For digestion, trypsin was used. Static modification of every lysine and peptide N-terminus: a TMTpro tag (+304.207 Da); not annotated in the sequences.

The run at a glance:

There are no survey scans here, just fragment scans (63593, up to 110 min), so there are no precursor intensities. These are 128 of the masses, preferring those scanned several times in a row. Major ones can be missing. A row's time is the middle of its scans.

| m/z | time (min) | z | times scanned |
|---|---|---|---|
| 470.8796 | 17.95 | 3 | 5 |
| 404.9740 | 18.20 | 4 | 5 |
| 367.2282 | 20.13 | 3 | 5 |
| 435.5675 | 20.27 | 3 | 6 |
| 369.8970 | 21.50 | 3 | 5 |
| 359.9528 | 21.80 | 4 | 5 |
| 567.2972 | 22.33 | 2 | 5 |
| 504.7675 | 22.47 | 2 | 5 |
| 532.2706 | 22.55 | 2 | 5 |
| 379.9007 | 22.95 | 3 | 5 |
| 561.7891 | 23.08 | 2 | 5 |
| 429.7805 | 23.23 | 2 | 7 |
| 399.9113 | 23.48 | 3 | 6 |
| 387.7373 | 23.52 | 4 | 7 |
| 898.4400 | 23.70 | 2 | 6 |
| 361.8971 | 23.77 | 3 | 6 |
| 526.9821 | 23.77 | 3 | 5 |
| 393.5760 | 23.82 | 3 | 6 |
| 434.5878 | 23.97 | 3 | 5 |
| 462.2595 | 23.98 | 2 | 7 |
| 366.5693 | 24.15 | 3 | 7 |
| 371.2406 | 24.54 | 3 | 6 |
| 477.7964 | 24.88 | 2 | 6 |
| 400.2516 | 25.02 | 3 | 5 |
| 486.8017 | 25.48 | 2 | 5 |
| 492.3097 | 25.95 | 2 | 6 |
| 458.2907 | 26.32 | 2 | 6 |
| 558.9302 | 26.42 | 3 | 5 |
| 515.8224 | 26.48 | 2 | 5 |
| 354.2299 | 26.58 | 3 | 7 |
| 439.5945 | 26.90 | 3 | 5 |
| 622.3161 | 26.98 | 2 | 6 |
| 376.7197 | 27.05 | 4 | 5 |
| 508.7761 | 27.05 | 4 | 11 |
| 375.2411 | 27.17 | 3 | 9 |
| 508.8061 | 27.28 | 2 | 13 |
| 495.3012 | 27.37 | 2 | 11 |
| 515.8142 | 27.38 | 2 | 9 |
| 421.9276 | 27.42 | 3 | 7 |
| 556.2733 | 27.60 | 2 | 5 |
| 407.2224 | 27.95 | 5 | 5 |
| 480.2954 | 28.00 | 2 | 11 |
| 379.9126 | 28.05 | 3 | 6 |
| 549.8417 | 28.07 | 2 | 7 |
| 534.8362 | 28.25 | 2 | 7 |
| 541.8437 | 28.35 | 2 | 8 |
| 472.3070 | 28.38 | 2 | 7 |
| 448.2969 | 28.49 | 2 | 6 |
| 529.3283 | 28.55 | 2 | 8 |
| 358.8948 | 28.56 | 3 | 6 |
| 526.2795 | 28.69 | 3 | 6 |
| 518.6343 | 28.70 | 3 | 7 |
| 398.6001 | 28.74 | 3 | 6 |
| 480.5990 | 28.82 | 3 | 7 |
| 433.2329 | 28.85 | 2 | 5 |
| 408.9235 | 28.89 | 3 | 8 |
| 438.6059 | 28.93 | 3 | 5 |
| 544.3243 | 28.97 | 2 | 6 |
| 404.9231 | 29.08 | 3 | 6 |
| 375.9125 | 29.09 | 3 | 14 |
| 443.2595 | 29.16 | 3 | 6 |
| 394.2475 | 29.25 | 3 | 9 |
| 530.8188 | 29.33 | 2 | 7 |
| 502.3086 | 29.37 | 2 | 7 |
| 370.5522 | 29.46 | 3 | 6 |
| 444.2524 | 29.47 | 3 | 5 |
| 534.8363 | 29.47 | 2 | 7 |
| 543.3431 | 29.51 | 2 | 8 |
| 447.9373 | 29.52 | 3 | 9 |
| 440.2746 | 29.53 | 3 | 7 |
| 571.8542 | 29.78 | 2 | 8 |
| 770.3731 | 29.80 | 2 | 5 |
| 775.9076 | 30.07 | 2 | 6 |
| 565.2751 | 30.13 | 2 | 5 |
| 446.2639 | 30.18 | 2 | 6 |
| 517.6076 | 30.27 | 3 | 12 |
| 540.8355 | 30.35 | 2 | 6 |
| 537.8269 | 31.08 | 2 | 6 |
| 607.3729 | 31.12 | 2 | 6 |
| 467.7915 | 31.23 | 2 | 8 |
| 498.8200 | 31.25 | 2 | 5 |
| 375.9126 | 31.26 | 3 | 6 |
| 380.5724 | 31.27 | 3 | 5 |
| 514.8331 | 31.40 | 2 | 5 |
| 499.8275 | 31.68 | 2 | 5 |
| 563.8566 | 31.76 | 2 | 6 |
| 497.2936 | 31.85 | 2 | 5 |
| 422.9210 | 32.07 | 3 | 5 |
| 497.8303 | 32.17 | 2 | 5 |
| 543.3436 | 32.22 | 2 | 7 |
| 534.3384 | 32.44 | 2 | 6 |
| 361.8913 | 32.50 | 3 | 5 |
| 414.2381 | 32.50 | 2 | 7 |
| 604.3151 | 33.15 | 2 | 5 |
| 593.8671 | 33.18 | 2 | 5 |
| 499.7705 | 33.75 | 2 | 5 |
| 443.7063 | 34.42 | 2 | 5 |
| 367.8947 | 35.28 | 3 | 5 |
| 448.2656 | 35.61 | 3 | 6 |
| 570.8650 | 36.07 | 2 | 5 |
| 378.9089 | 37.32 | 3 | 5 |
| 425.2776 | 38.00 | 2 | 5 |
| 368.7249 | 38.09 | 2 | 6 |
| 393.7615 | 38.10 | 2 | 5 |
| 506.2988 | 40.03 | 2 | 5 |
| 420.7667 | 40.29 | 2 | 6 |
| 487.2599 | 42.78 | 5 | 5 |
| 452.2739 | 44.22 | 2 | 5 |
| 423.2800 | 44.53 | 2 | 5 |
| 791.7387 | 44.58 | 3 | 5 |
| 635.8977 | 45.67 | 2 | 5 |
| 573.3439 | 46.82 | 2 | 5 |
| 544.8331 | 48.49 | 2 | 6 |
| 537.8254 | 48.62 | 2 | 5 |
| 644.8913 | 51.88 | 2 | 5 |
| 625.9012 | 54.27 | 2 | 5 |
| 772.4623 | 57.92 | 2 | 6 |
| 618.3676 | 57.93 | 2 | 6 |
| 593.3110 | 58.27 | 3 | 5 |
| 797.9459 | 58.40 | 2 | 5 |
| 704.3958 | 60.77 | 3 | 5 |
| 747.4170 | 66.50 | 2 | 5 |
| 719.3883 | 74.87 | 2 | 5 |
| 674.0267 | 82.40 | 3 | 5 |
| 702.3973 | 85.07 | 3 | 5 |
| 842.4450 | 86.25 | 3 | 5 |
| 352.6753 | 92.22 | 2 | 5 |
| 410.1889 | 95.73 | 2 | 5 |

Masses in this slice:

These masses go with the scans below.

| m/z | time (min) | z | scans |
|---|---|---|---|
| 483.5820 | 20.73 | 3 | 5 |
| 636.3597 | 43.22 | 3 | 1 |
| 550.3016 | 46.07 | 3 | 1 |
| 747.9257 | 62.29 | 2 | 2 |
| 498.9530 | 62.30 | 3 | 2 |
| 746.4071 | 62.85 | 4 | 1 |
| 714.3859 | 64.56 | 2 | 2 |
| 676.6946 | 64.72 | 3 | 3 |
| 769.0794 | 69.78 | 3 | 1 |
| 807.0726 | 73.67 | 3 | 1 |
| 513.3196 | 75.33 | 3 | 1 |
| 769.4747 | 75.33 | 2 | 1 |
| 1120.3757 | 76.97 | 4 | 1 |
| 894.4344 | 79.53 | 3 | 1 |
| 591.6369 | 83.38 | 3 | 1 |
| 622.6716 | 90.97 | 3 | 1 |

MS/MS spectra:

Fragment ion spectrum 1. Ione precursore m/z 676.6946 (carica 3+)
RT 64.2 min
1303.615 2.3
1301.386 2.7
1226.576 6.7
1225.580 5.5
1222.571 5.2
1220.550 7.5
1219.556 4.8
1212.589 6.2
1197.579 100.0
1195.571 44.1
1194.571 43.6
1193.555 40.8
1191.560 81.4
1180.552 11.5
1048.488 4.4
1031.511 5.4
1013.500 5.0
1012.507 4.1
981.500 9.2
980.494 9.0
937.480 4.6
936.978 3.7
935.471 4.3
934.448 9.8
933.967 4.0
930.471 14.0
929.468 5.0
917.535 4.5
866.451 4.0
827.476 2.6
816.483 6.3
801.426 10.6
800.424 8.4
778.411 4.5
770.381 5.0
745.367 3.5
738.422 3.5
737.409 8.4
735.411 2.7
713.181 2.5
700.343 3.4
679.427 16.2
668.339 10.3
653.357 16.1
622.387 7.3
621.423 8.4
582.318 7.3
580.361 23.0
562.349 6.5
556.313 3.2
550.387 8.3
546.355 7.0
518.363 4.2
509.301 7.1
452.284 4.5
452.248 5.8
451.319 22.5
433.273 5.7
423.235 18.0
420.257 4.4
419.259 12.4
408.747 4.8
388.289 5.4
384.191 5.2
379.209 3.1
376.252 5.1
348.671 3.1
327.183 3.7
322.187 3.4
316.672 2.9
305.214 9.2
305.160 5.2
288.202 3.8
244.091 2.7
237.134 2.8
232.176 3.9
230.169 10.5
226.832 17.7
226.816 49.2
Ion assignments:
| m/z | ion |
|---|---|
| 305.214 | whole tag |
| 408.747 | y(4)^2+ |
| 451.319 | y(1) |
| 452.284 | b(1) |
| 509.301 | b(2) |
| 562.349 | y(2)-18 |
| 580.361 | y(2) |
| 622.387 | b(3) |
| 679.427 | y(3) |
| 737.409 | b(4) |
| 816.483 | y(4) |
| 866.451 | b(5) |
| 917.535 | y(5) |
| 980.494 | b(6) |
| 981.500 | b(6) 13C |
| 1194.571 | b(8)-18 |
| 1195.571 | b(8)-17 |
| 1212.589 | b(8) |
Ranking:
1. FGIN[+0.9840]ENMTHVEK [high, 98%]

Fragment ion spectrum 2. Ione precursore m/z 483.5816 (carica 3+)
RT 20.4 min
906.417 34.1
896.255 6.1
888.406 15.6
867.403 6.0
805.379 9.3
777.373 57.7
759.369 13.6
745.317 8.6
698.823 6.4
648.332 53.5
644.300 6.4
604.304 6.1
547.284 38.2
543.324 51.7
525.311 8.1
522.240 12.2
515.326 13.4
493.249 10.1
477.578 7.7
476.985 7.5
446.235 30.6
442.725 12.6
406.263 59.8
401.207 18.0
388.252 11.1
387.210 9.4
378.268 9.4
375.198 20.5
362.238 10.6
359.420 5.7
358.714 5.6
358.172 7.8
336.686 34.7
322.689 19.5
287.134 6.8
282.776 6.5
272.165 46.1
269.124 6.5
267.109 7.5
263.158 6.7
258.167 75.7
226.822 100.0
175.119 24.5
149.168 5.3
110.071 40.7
Ion assignments:
| m/z | ion |
|---|---|
| 110.071 | imm(H) |
| 175.119 | y(1) |
| 263.158 | b(2)-18^2+ |
| 267.109 | int HE |
| 272.165 | b(2)^2+ |
| 287.134 | y(2)-17 |
| 336.686 | b(3)^2+ |
| 358.172 | y(3)-17 |
| 375.198 | y(3) |
| 378.268 | a(1) |
| 401.207 | b(4)^2+ |
| 406.263 | b(1) |
| 442.725 | b(5)-18^2+ |
| 446.235 | y(4) |
| 477.578 | precursor-18^3+ |
| 493.249 | b(6)-18^2+ |
| 515.326 | a(2) |
| 522.240 | y(9)^2+ |
| 525.311 | b(2)-18 |
| 543.324 | b(2) |
| 547.284 | y(5) |
| 648.332 | y(6) |
| 759.369 | y(7)-18 |
| 777.373 | y(7) |
| 888.406 | y(8)-18 |
| 906.417 | y(8) |
Ranking:
1. THEQ[+0.9840]TTAAER [high, 99%]

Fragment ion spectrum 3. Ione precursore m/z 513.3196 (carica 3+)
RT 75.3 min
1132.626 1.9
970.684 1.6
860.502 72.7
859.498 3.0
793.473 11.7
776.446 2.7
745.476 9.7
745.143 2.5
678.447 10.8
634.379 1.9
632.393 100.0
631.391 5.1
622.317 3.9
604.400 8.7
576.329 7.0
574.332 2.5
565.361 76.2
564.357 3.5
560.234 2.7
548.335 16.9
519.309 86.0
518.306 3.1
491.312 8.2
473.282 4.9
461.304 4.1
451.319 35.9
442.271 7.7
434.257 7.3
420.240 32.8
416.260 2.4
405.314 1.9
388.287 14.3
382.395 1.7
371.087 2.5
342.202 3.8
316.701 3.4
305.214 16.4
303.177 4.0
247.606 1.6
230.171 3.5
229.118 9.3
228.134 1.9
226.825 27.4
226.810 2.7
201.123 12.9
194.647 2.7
Ion assignments:
| m/z | ion |
|---|---|
| 201.123 | int LD-28 |
| 228.134 | int IN |
| 229.118 | int LD |
| 305.214 | whole tag |
| 342.202 | int LLD |
| 420.240 | b(1) |
| 451.319 | y(1) |
| 491.312 | a(2) |
| 519.309 | b(2) |
| 548.335 | y(2)-17 |
| 565.361 | y(2) |
| 604.400 | a(3) |
| 632.393 | b(3) |
| 678.447 | y(3) |
| 745.476 | b(4) |
| 776.446 | y(4)-17 |
| 793.473 | y(4) |
| 860.502 | b(5) |
Ranking:
1. DVLLDINK [high, 99%]

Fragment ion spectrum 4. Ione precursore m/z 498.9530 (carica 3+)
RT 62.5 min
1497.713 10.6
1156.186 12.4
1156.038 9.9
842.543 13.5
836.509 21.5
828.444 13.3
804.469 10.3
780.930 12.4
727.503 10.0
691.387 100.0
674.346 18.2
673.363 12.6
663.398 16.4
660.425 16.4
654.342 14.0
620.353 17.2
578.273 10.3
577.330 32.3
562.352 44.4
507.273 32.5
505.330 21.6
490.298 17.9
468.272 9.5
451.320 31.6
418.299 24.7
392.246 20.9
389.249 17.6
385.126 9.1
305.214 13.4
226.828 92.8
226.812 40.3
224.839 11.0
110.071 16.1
Ion assignments:
| m/z | ion |
|---|---|
| 305.214 | whole tag |
| 389.249 | y(3) |
| 392.246 | b(1) |
| 490.298 | y(4) |
| 505.330 | b(2) |
| 562.352 | b(3) |
| 577.330 | y(5) |
| 663.398 | a(4) |
| 673.363 | y(6)-18 |
| 674.346 | y(6)-17 |
| 691.387 | b(4) |
Ranking:
1. SLGELNSTLTR [high, 99%]

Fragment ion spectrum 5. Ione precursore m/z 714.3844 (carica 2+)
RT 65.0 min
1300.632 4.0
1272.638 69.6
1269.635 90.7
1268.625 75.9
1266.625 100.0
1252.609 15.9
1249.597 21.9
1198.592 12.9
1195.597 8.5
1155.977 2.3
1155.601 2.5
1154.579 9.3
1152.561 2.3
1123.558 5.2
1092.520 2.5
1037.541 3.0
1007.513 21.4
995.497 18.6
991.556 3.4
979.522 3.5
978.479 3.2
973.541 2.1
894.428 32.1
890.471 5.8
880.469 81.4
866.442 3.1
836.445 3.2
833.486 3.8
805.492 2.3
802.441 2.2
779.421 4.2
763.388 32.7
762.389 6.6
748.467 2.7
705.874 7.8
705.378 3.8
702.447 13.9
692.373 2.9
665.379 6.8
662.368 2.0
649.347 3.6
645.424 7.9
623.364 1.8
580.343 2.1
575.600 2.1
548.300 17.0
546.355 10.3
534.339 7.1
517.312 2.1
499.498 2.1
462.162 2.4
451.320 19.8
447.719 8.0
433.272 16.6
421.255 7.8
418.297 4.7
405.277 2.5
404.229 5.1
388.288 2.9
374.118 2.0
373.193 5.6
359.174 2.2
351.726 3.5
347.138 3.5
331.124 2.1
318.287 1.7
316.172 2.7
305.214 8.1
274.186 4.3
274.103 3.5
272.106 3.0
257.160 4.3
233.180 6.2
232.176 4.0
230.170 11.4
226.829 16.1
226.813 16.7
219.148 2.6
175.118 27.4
Ion assignments:
| m/z | ion |
|---|---|
| 175.118 | y(1) |
| 257.160 | y(2)-17 |
| 274.186 | y(2) |
| 305.214 | whole tag |
| 331.124 | int DTN |
| 347.138 | int TNM |
| 359.174 | int NML |
| 404.229 | y(3)-17 |
| 405.277 | a(1) |
| 421.255 | y(3) |
| 433.272 | b(1) |
| 462.162 | int DTNM |
| 517.312 | y(4)-17 |
| 534.339 | y(4) |
| 548.300 | b(2) |
| 649.347 | b(3) |
| 665.379 | y(5) |
| 705.378 | precursor-18^2+ |
| 705.874 | precursor-17^2+ |
| 762.389 | y(6)-17 |
| 763.388 | b(4) |
| 779.421 | y(6) |
| 880.469 | y(7) |
| 894.428 | b(5) |
| 979.522 | a(6) |
| 995.497 | y(8) |
| 1007.513 | b(6) |
| 1154.579 | b(7) |
Ranking:
1. QDTNMLFVR [high, 99%]

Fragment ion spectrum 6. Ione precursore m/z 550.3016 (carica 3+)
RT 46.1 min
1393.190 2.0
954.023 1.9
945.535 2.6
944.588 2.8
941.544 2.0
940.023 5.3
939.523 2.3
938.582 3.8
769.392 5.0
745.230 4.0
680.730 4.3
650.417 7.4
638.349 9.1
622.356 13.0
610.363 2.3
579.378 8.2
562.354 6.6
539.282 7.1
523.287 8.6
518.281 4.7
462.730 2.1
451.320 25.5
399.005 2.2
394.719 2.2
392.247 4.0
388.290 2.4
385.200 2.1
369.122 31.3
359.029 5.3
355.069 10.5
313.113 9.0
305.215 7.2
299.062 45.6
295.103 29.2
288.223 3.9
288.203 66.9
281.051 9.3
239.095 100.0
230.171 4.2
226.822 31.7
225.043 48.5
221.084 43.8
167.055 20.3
Ion assignments:
| m/z | ion |
|---|---|
| 305.215 | whole tag |
| 392.247 | b(1) |
| 451.320 | y(1) |
| 523.287 | b(2) |
| 562.354 | y(2)-17 |
| 579.378 | y(2) |
| 622.356 | b(3) |
| 650.417 | y(3) |
| 769.392 | b(4) |
Ranking:
1. SMVM[+15.9949]TEAQK [medium, 80%]
2. SM[+15.9949]VMTEAQK [very low, 5%]
The doubt is over which residue is modified.

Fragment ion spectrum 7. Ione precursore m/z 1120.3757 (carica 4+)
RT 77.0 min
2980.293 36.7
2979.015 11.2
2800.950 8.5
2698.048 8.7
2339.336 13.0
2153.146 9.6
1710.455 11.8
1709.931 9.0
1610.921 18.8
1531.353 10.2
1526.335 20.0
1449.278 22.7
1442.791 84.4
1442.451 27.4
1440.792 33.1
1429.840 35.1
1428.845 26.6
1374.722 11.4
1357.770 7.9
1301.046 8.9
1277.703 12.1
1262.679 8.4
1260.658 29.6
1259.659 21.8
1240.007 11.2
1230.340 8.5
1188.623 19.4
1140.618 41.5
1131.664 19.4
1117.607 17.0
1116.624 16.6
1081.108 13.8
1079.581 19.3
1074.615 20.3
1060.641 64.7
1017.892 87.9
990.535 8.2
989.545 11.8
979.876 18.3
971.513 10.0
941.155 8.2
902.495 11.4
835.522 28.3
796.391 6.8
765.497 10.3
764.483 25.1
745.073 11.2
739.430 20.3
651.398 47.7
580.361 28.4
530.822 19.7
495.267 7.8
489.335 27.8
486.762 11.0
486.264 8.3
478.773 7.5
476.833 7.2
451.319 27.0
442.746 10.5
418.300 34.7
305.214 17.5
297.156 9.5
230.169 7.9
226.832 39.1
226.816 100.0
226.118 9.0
Ion assignments:
| m/z | ion |
|---|---|
| 297.156 | int QAP |
| 305.214 | whole tag |
| 418.300 | b(1) |
| 451.319 | y(1) |
| 489.335 | b(2) |
| 530.822 | y(7)^2+ |
| 580.361 | y(2) |
| 651.398 | y(3) |
| 739.430 | b(4) |
| 764.483 | y(4) |
| 835.522 | y(5) |
| 902.495 | b(5) |
| 971.513 | b(6)-18 |
| 1060.641 | y(7) |
| 1116.624 | b(22)^3+ |
| 1131.664 | y(8) |
| 1188.623 | b(8) |
| 1259.659 | b(9) |
| 1260.658 | b(9) 13C |
| 1428.845 | y(11) |
| 1429.840 | y(11) 13C |
| 1709.931 | b(23)^2+ |
Ranking:
1. LAYSYSAQAPLVDEEKEKDPSLAPQALAEK [high, 99%]

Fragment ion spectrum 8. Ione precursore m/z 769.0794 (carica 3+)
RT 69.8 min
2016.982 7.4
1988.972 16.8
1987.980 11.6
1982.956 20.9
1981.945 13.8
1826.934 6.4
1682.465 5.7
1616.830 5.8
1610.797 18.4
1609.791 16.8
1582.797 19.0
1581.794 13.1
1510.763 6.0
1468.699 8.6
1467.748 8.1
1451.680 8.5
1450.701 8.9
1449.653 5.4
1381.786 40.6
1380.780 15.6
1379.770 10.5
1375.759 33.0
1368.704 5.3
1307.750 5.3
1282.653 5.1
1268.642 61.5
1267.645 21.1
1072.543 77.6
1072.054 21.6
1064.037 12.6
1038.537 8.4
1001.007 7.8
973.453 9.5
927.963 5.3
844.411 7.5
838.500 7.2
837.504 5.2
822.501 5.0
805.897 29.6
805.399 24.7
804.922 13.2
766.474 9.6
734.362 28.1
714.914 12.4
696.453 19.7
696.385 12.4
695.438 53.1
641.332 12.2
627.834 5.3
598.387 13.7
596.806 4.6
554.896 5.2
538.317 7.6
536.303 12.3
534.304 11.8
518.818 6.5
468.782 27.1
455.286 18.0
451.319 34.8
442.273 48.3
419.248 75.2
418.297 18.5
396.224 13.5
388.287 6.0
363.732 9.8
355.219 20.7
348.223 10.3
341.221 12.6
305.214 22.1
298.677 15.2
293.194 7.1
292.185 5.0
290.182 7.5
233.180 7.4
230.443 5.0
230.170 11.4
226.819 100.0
Ion assignments: none made
Ranking: no peptide assigned

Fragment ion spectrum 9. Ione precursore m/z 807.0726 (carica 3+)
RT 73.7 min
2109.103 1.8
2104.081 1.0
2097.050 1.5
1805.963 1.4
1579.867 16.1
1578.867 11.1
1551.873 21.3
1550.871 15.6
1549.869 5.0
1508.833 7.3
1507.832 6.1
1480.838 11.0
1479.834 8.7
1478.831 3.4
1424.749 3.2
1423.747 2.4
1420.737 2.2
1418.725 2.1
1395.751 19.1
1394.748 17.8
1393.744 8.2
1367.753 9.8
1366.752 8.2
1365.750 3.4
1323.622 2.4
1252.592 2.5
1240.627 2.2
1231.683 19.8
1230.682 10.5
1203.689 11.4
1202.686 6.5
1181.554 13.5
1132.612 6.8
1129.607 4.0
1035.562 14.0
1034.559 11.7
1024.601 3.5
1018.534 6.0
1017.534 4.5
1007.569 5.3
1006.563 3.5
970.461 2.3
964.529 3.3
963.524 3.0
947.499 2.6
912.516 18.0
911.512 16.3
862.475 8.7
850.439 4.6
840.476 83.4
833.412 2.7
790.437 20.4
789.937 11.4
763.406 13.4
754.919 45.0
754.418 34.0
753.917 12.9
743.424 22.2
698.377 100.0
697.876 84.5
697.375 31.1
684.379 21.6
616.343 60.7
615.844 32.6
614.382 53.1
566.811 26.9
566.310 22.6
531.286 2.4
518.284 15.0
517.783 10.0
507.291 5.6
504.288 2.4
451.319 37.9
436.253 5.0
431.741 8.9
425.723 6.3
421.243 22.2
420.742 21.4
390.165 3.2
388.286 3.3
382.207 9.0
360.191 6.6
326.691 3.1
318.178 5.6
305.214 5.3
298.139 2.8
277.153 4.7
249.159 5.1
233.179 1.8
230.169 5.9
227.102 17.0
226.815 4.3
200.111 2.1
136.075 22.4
Ion assignments:
| m/z | ion |
|---|---|
| 136.075 | imm(Y) |
| 305.214 | whole tag |
| 436.253 | b(1) |
| 507.291 | b(2) |
| 531.286 | y(4) |
| 763.406 | b(4) |
| 862.475 | b(5) |
| 970.461 | y(7) |
| 1181.554 | y(9) |
| 1252.592 | y(10) |
| 1323.622 | y(11) |
Ranking:
1. MAQQVYAAAPNFYEQEVR [fairly high, 90%]
Likely interfering peptide: MREEIAPVYLAPEYK/3 at m/z 806.45, with y(1) 451.319, y(2) 614.382, y(3) 743.424, y(4) 840.476, b(4) 850.439, y(5) 911.512, b(5) 963.524, y(6) 1024.601, b(6) 1034.559, b(8) 1230.682, b(9) 1393.744

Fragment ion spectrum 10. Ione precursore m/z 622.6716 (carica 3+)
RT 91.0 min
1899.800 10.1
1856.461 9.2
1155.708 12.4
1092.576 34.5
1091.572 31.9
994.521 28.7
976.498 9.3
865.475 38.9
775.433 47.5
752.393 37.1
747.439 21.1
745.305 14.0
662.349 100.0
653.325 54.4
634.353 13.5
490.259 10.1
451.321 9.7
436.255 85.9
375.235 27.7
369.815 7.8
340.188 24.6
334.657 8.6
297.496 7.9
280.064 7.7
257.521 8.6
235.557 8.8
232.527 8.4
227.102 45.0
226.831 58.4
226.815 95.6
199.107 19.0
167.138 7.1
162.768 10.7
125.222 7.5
Ion assignments:
| m/z | ion |
|---|---|
| 199.107 | int PE-28 |
| 227.102 | int PE |
| 340.188 | int PEL |
| 375.235 | y(3) |
| 436.255 | b(1) |
| 490.259 | y(4) |
| 634.353 | a(3) |
| 653.325 | y(5) |
| 662.349 | b(3) |
| 747.439 | a(4) |
| 752.393 | y(6) |
| 775.433 | b(4) |
| 865.475 | y(7) |
| 994.521 | y(8) |
| 1091.572 | y(9) |
| 1092.576 | y(9) 13C |
Ranking:
1. MPELPELVYDSLR [medium, 70%]
2. MPEIPELVYDSLR [very low, 25%]
The sequence fits with Ile and with Leu.

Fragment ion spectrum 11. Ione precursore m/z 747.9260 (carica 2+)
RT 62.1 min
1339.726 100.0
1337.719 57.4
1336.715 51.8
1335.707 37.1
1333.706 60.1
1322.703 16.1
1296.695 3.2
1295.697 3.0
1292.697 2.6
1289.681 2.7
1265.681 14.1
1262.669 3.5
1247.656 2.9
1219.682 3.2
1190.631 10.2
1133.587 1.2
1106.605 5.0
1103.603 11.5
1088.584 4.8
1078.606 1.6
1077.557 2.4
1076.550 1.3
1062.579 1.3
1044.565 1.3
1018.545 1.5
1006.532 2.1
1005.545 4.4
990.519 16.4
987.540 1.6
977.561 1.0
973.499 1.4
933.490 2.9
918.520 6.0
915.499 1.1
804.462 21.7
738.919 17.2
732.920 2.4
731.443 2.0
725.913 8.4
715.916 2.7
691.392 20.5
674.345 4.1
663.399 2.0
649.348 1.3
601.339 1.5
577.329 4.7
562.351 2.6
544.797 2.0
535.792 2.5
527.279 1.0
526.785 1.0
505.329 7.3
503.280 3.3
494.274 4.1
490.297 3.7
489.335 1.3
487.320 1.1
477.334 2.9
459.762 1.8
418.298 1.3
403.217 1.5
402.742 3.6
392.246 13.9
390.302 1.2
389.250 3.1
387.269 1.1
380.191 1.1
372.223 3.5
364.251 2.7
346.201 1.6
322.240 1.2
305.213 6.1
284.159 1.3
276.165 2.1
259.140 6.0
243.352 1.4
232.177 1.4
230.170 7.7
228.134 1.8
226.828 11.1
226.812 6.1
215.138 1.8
The same neutral mass as scan 4, in a different charge state and at about the same time. The peaks in common include scan 4's b(1), b(2), b(3), b(4), y(3), y(4) and y(5).
Ion assignments:
| m/z | ion |
|---|---|
| 259.140 | y(2)-17 |
| 276.165 | y(2) |
| 305.213 | whole tag |
| 364.251 | a(1) |
| 372.223 | y(3)-17 |
| 389.250 | y(3) |
| 392.246 | b(1) |
| 403.217 | int STLT |
| 477.334 | a(2) |
| 487.320 | b(2)-18 |
| 490.297 | y(4) |
| 505.329 | b(2) |
| 562.351 | b(3) |
| 577.329 | y(5) |
| 663.399 | a(4) |
| 674.345 | y(6)-17 |
| 691.392 | b(4) |
| 738.919 | precursor-18^2+ |
| 804.462 | y(7) |
| 918.520 | b(6) |
| 933.490 | y(8) |
| 973.499 | y(9)-17 |
| 977.561 | a(7) |
| 987.540 | b(7)-18 |
| 990.519 | y(9) |
| 1005.545 | b(7) |
| 1078.606 | a(8) |
| 1088.584 | b(8)-18 |
| 1103.603 | y(10) |
| 1106.605 | b(8) |
| 1219.682 | b(9) |
Ranking:
1. SLGELNSTLTR [high, 99%]

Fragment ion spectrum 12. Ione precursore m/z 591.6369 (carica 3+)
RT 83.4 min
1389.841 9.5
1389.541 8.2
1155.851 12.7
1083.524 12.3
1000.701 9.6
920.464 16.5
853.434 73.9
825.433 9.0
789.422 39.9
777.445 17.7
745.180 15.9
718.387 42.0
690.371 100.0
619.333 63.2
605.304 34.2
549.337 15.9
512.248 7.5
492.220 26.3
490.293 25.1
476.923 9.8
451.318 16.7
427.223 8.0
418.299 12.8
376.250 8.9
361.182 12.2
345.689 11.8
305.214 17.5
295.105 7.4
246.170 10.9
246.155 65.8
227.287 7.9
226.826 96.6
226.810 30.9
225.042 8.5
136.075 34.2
Ion assignments:
| m/z | ion |
|---|---|
| 136.075 | imm(Y) |
| 246.155 | y(2) |
| 305.214 | whole tag |
| 361.182 | y(3) |
| 376.250 | b(1) |
| 490.293 | b(2) |
| 492.220 | y(4) |
| 605.304 | y(5) |
| 619.333 | b(3) |
| 690.371 | b(4) |
| 718.387 | y(6) |
| 789.422 | y(7) |
| 825.433 | a(5) |
| 853.434 | b(5) |
| 920.464 | y(8) |
| 1083.524 | y(9) |
Ranking:
1. ANEAYMALIMDAR [medium, 65%]
2. ANEAYMALLMDAR [very low, 35%]
The sequence fits with Ile and with Leu.

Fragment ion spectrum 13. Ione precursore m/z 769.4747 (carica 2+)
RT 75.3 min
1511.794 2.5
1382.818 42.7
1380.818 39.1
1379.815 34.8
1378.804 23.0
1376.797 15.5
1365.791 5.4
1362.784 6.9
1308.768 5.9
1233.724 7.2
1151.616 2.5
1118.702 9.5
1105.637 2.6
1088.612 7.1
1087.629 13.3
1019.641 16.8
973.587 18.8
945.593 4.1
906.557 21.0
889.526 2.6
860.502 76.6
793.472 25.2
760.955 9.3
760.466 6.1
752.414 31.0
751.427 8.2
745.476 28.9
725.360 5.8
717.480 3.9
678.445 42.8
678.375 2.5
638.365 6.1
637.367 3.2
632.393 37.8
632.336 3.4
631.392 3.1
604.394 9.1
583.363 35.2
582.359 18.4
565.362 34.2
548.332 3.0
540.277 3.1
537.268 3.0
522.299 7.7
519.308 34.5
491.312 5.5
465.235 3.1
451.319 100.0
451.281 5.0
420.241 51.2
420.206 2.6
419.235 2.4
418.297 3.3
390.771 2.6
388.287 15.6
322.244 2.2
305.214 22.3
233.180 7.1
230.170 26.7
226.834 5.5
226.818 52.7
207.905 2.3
Same neutral mass as scan 3, at another charge and at about the same time. The peaks in common include scan 3's b(2), b(3), b(4), b(5), y(1), y(2), y(3) and y(4).
Ion assignments:
| m/z | ion |
|---|---|
| 305.214 | whole tag |
| 420.241 | b(1) |
| 451.319 | y(1) |
| 491.312 | a(2) |
| 519.308 | b(2) |
| 548.332 | y(2)-17 |
| 565.362 | y(2) |
| 604.394 | a(3) |
| 632.393 | b(3) |
| 678.445 | y(3) |
| 717.480 | a(4) |
| 745.476 | b(4) |
| 760.466 | precursor-18^2+ |
| 760.955 | precursor-17^2+ |
| 793.472 | y(4) |
| 860.502 | b(5) |
| 889.526 | y(5)-17 |
| 906.557 | y(5) |
| 945.593 | a(6) |
| 973.587 | b(6) |
| 1019.641 | y(6) |
| 1087.629 | b(7) |
| 1118.702 | y(7) |
Ranking:
1. DVLLDINK [high, 99%]

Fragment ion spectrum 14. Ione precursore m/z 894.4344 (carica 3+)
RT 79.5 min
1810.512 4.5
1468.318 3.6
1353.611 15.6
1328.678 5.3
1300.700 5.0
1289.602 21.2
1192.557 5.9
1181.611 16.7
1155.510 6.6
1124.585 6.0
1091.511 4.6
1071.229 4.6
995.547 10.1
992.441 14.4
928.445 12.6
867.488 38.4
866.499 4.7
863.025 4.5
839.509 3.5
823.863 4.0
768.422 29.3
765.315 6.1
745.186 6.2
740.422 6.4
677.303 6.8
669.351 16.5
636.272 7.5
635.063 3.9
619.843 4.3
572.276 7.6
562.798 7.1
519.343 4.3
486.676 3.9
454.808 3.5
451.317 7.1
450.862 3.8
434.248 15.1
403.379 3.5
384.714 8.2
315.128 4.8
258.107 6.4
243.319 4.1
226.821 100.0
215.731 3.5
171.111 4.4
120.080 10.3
Ion assignments: none made
Ranking: unassigned

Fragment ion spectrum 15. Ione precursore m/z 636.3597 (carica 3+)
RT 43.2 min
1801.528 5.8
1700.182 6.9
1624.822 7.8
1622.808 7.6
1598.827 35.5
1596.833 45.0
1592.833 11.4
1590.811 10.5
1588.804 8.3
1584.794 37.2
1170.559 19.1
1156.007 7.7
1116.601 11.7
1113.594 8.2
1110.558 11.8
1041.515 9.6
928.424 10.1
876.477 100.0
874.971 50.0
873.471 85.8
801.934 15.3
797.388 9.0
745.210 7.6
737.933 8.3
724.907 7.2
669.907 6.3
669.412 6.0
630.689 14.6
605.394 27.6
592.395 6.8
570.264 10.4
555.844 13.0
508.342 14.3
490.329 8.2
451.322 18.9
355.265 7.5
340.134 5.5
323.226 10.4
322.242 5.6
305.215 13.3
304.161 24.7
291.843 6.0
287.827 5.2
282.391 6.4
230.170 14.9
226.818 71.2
Ion assignments:
| m/z | ion |
|---|---|
| 304.161 | y(2) |
| 305.215 | whole tag |
| 490.329 | b(3)^2+ |
| 555.844 | b(4)^2+ |
| 570.264 | y(4) |
| 630.689 | precursor-17^3+ |
| 669.412 | b(6)^2+ |
| 737.933 | b(7)^2+ |
| 797.388 | y(6) |
| 928.424 | y(7) |
| 1041.515 | y(8) |
| 1170.559 | y(9) |
Ranking:
1. KELMVQHEER [high, 99%]

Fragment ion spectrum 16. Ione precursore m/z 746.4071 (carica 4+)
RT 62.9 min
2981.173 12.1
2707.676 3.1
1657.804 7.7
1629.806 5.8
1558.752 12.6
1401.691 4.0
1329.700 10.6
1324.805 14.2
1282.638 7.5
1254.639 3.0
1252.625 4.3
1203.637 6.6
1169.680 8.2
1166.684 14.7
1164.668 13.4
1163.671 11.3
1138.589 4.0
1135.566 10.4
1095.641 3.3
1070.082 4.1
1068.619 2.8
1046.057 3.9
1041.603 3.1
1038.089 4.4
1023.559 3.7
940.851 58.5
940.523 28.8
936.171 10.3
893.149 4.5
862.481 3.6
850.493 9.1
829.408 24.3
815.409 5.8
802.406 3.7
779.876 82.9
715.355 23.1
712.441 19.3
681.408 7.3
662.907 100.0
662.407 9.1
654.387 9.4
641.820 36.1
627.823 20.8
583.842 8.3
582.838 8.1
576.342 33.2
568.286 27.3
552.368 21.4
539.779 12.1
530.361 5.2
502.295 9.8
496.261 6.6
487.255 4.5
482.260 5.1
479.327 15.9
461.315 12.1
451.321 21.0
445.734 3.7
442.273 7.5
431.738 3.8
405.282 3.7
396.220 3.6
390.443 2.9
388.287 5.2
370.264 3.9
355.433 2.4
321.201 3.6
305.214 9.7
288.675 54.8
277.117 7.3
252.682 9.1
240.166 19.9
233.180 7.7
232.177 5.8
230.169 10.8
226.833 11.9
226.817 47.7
Ion assignments:
| m/z | ion |
|---|---|
| 277.117 | int FE |
| 288.675 | b(2)^2+ |
| 305.214 | whole tag |
| 442.273 | y(6)^3+ |
| 445.734 | b(6)^2+ |
| 451.321 | y(1) |
| 461.315 | b(1) |
| 487.255 | b(7)-18^2+ |
| 496.261 | b(7)^2+ |
| 530.361 | int PK |
| 539.779 | b(8)^2+ |
| 552.368 | y(2) |
| 568.286 | b(9)^2+ |
| 576.342 | b(2) |
| 641.820 | b(10)^2+ |
| 654.387 | y(6)-17^2+ |
| 662.907 | y(6)^2+ |
| 681.408 | y(3) |
| 712.441 | y(7)^2+ |
| 715.355 | b(11)^2+ |
| 779.876 | b(12)^2+ |
| 802.406 | b(5)-17 |
| 829.408 | b(13)^2+ |
| 850.493 | y(9)^2+ |
| 1135.566 | b(9) |
| 1203.637 | y(17)^2+ |
| 1254.639 | a(10) |
| 1282.638 | b(10) |
| 1324.805 | y(6) |
| 1558.752 | b(12) |
| 1657.804 | b(13) |
Ranking:
1. RN[+0.9840]GGEATSGFFEVPKNETK with an M+1 precursor [medium, 80%]

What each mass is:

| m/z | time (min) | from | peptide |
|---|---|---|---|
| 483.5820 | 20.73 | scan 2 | THEQ[+0.9840]TTAAER |
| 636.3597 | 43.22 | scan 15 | KELMVQHEER |
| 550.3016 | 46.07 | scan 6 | SMVM[+15.9949]TEAQK (site uncertain) |
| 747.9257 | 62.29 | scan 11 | SLGELNSTLTR |
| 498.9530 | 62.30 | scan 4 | SLGELNSTLTR |
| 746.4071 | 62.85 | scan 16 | RN[+0.9840]GGEATSGFFEVPKNETK with an M+1 precursor (uncertain) |
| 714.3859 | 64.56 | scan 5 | QDTNMLFVR |
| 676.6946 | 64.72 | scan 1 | FGIN[+0.9840]ENMTHVEK |
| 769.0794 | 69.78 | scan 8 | unknown |
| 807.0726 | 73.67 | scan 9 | MAQQVYAAAPNFYEQEVR |
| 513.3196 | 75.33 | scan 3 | DVLLDINK |
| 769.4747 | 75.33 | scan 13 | DVLLDINK |
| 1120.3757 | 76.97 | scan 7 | LAYSYSAQAPLVDEEKEKDPSLAPQALAEK |
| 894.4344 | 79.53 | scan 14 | unknown |
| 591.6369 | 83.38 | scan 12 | ANEAYMALIMDAR (I or L uncertain) |
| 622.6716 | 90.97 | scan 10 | MPELPELVYDSLR (I or L uncertain) |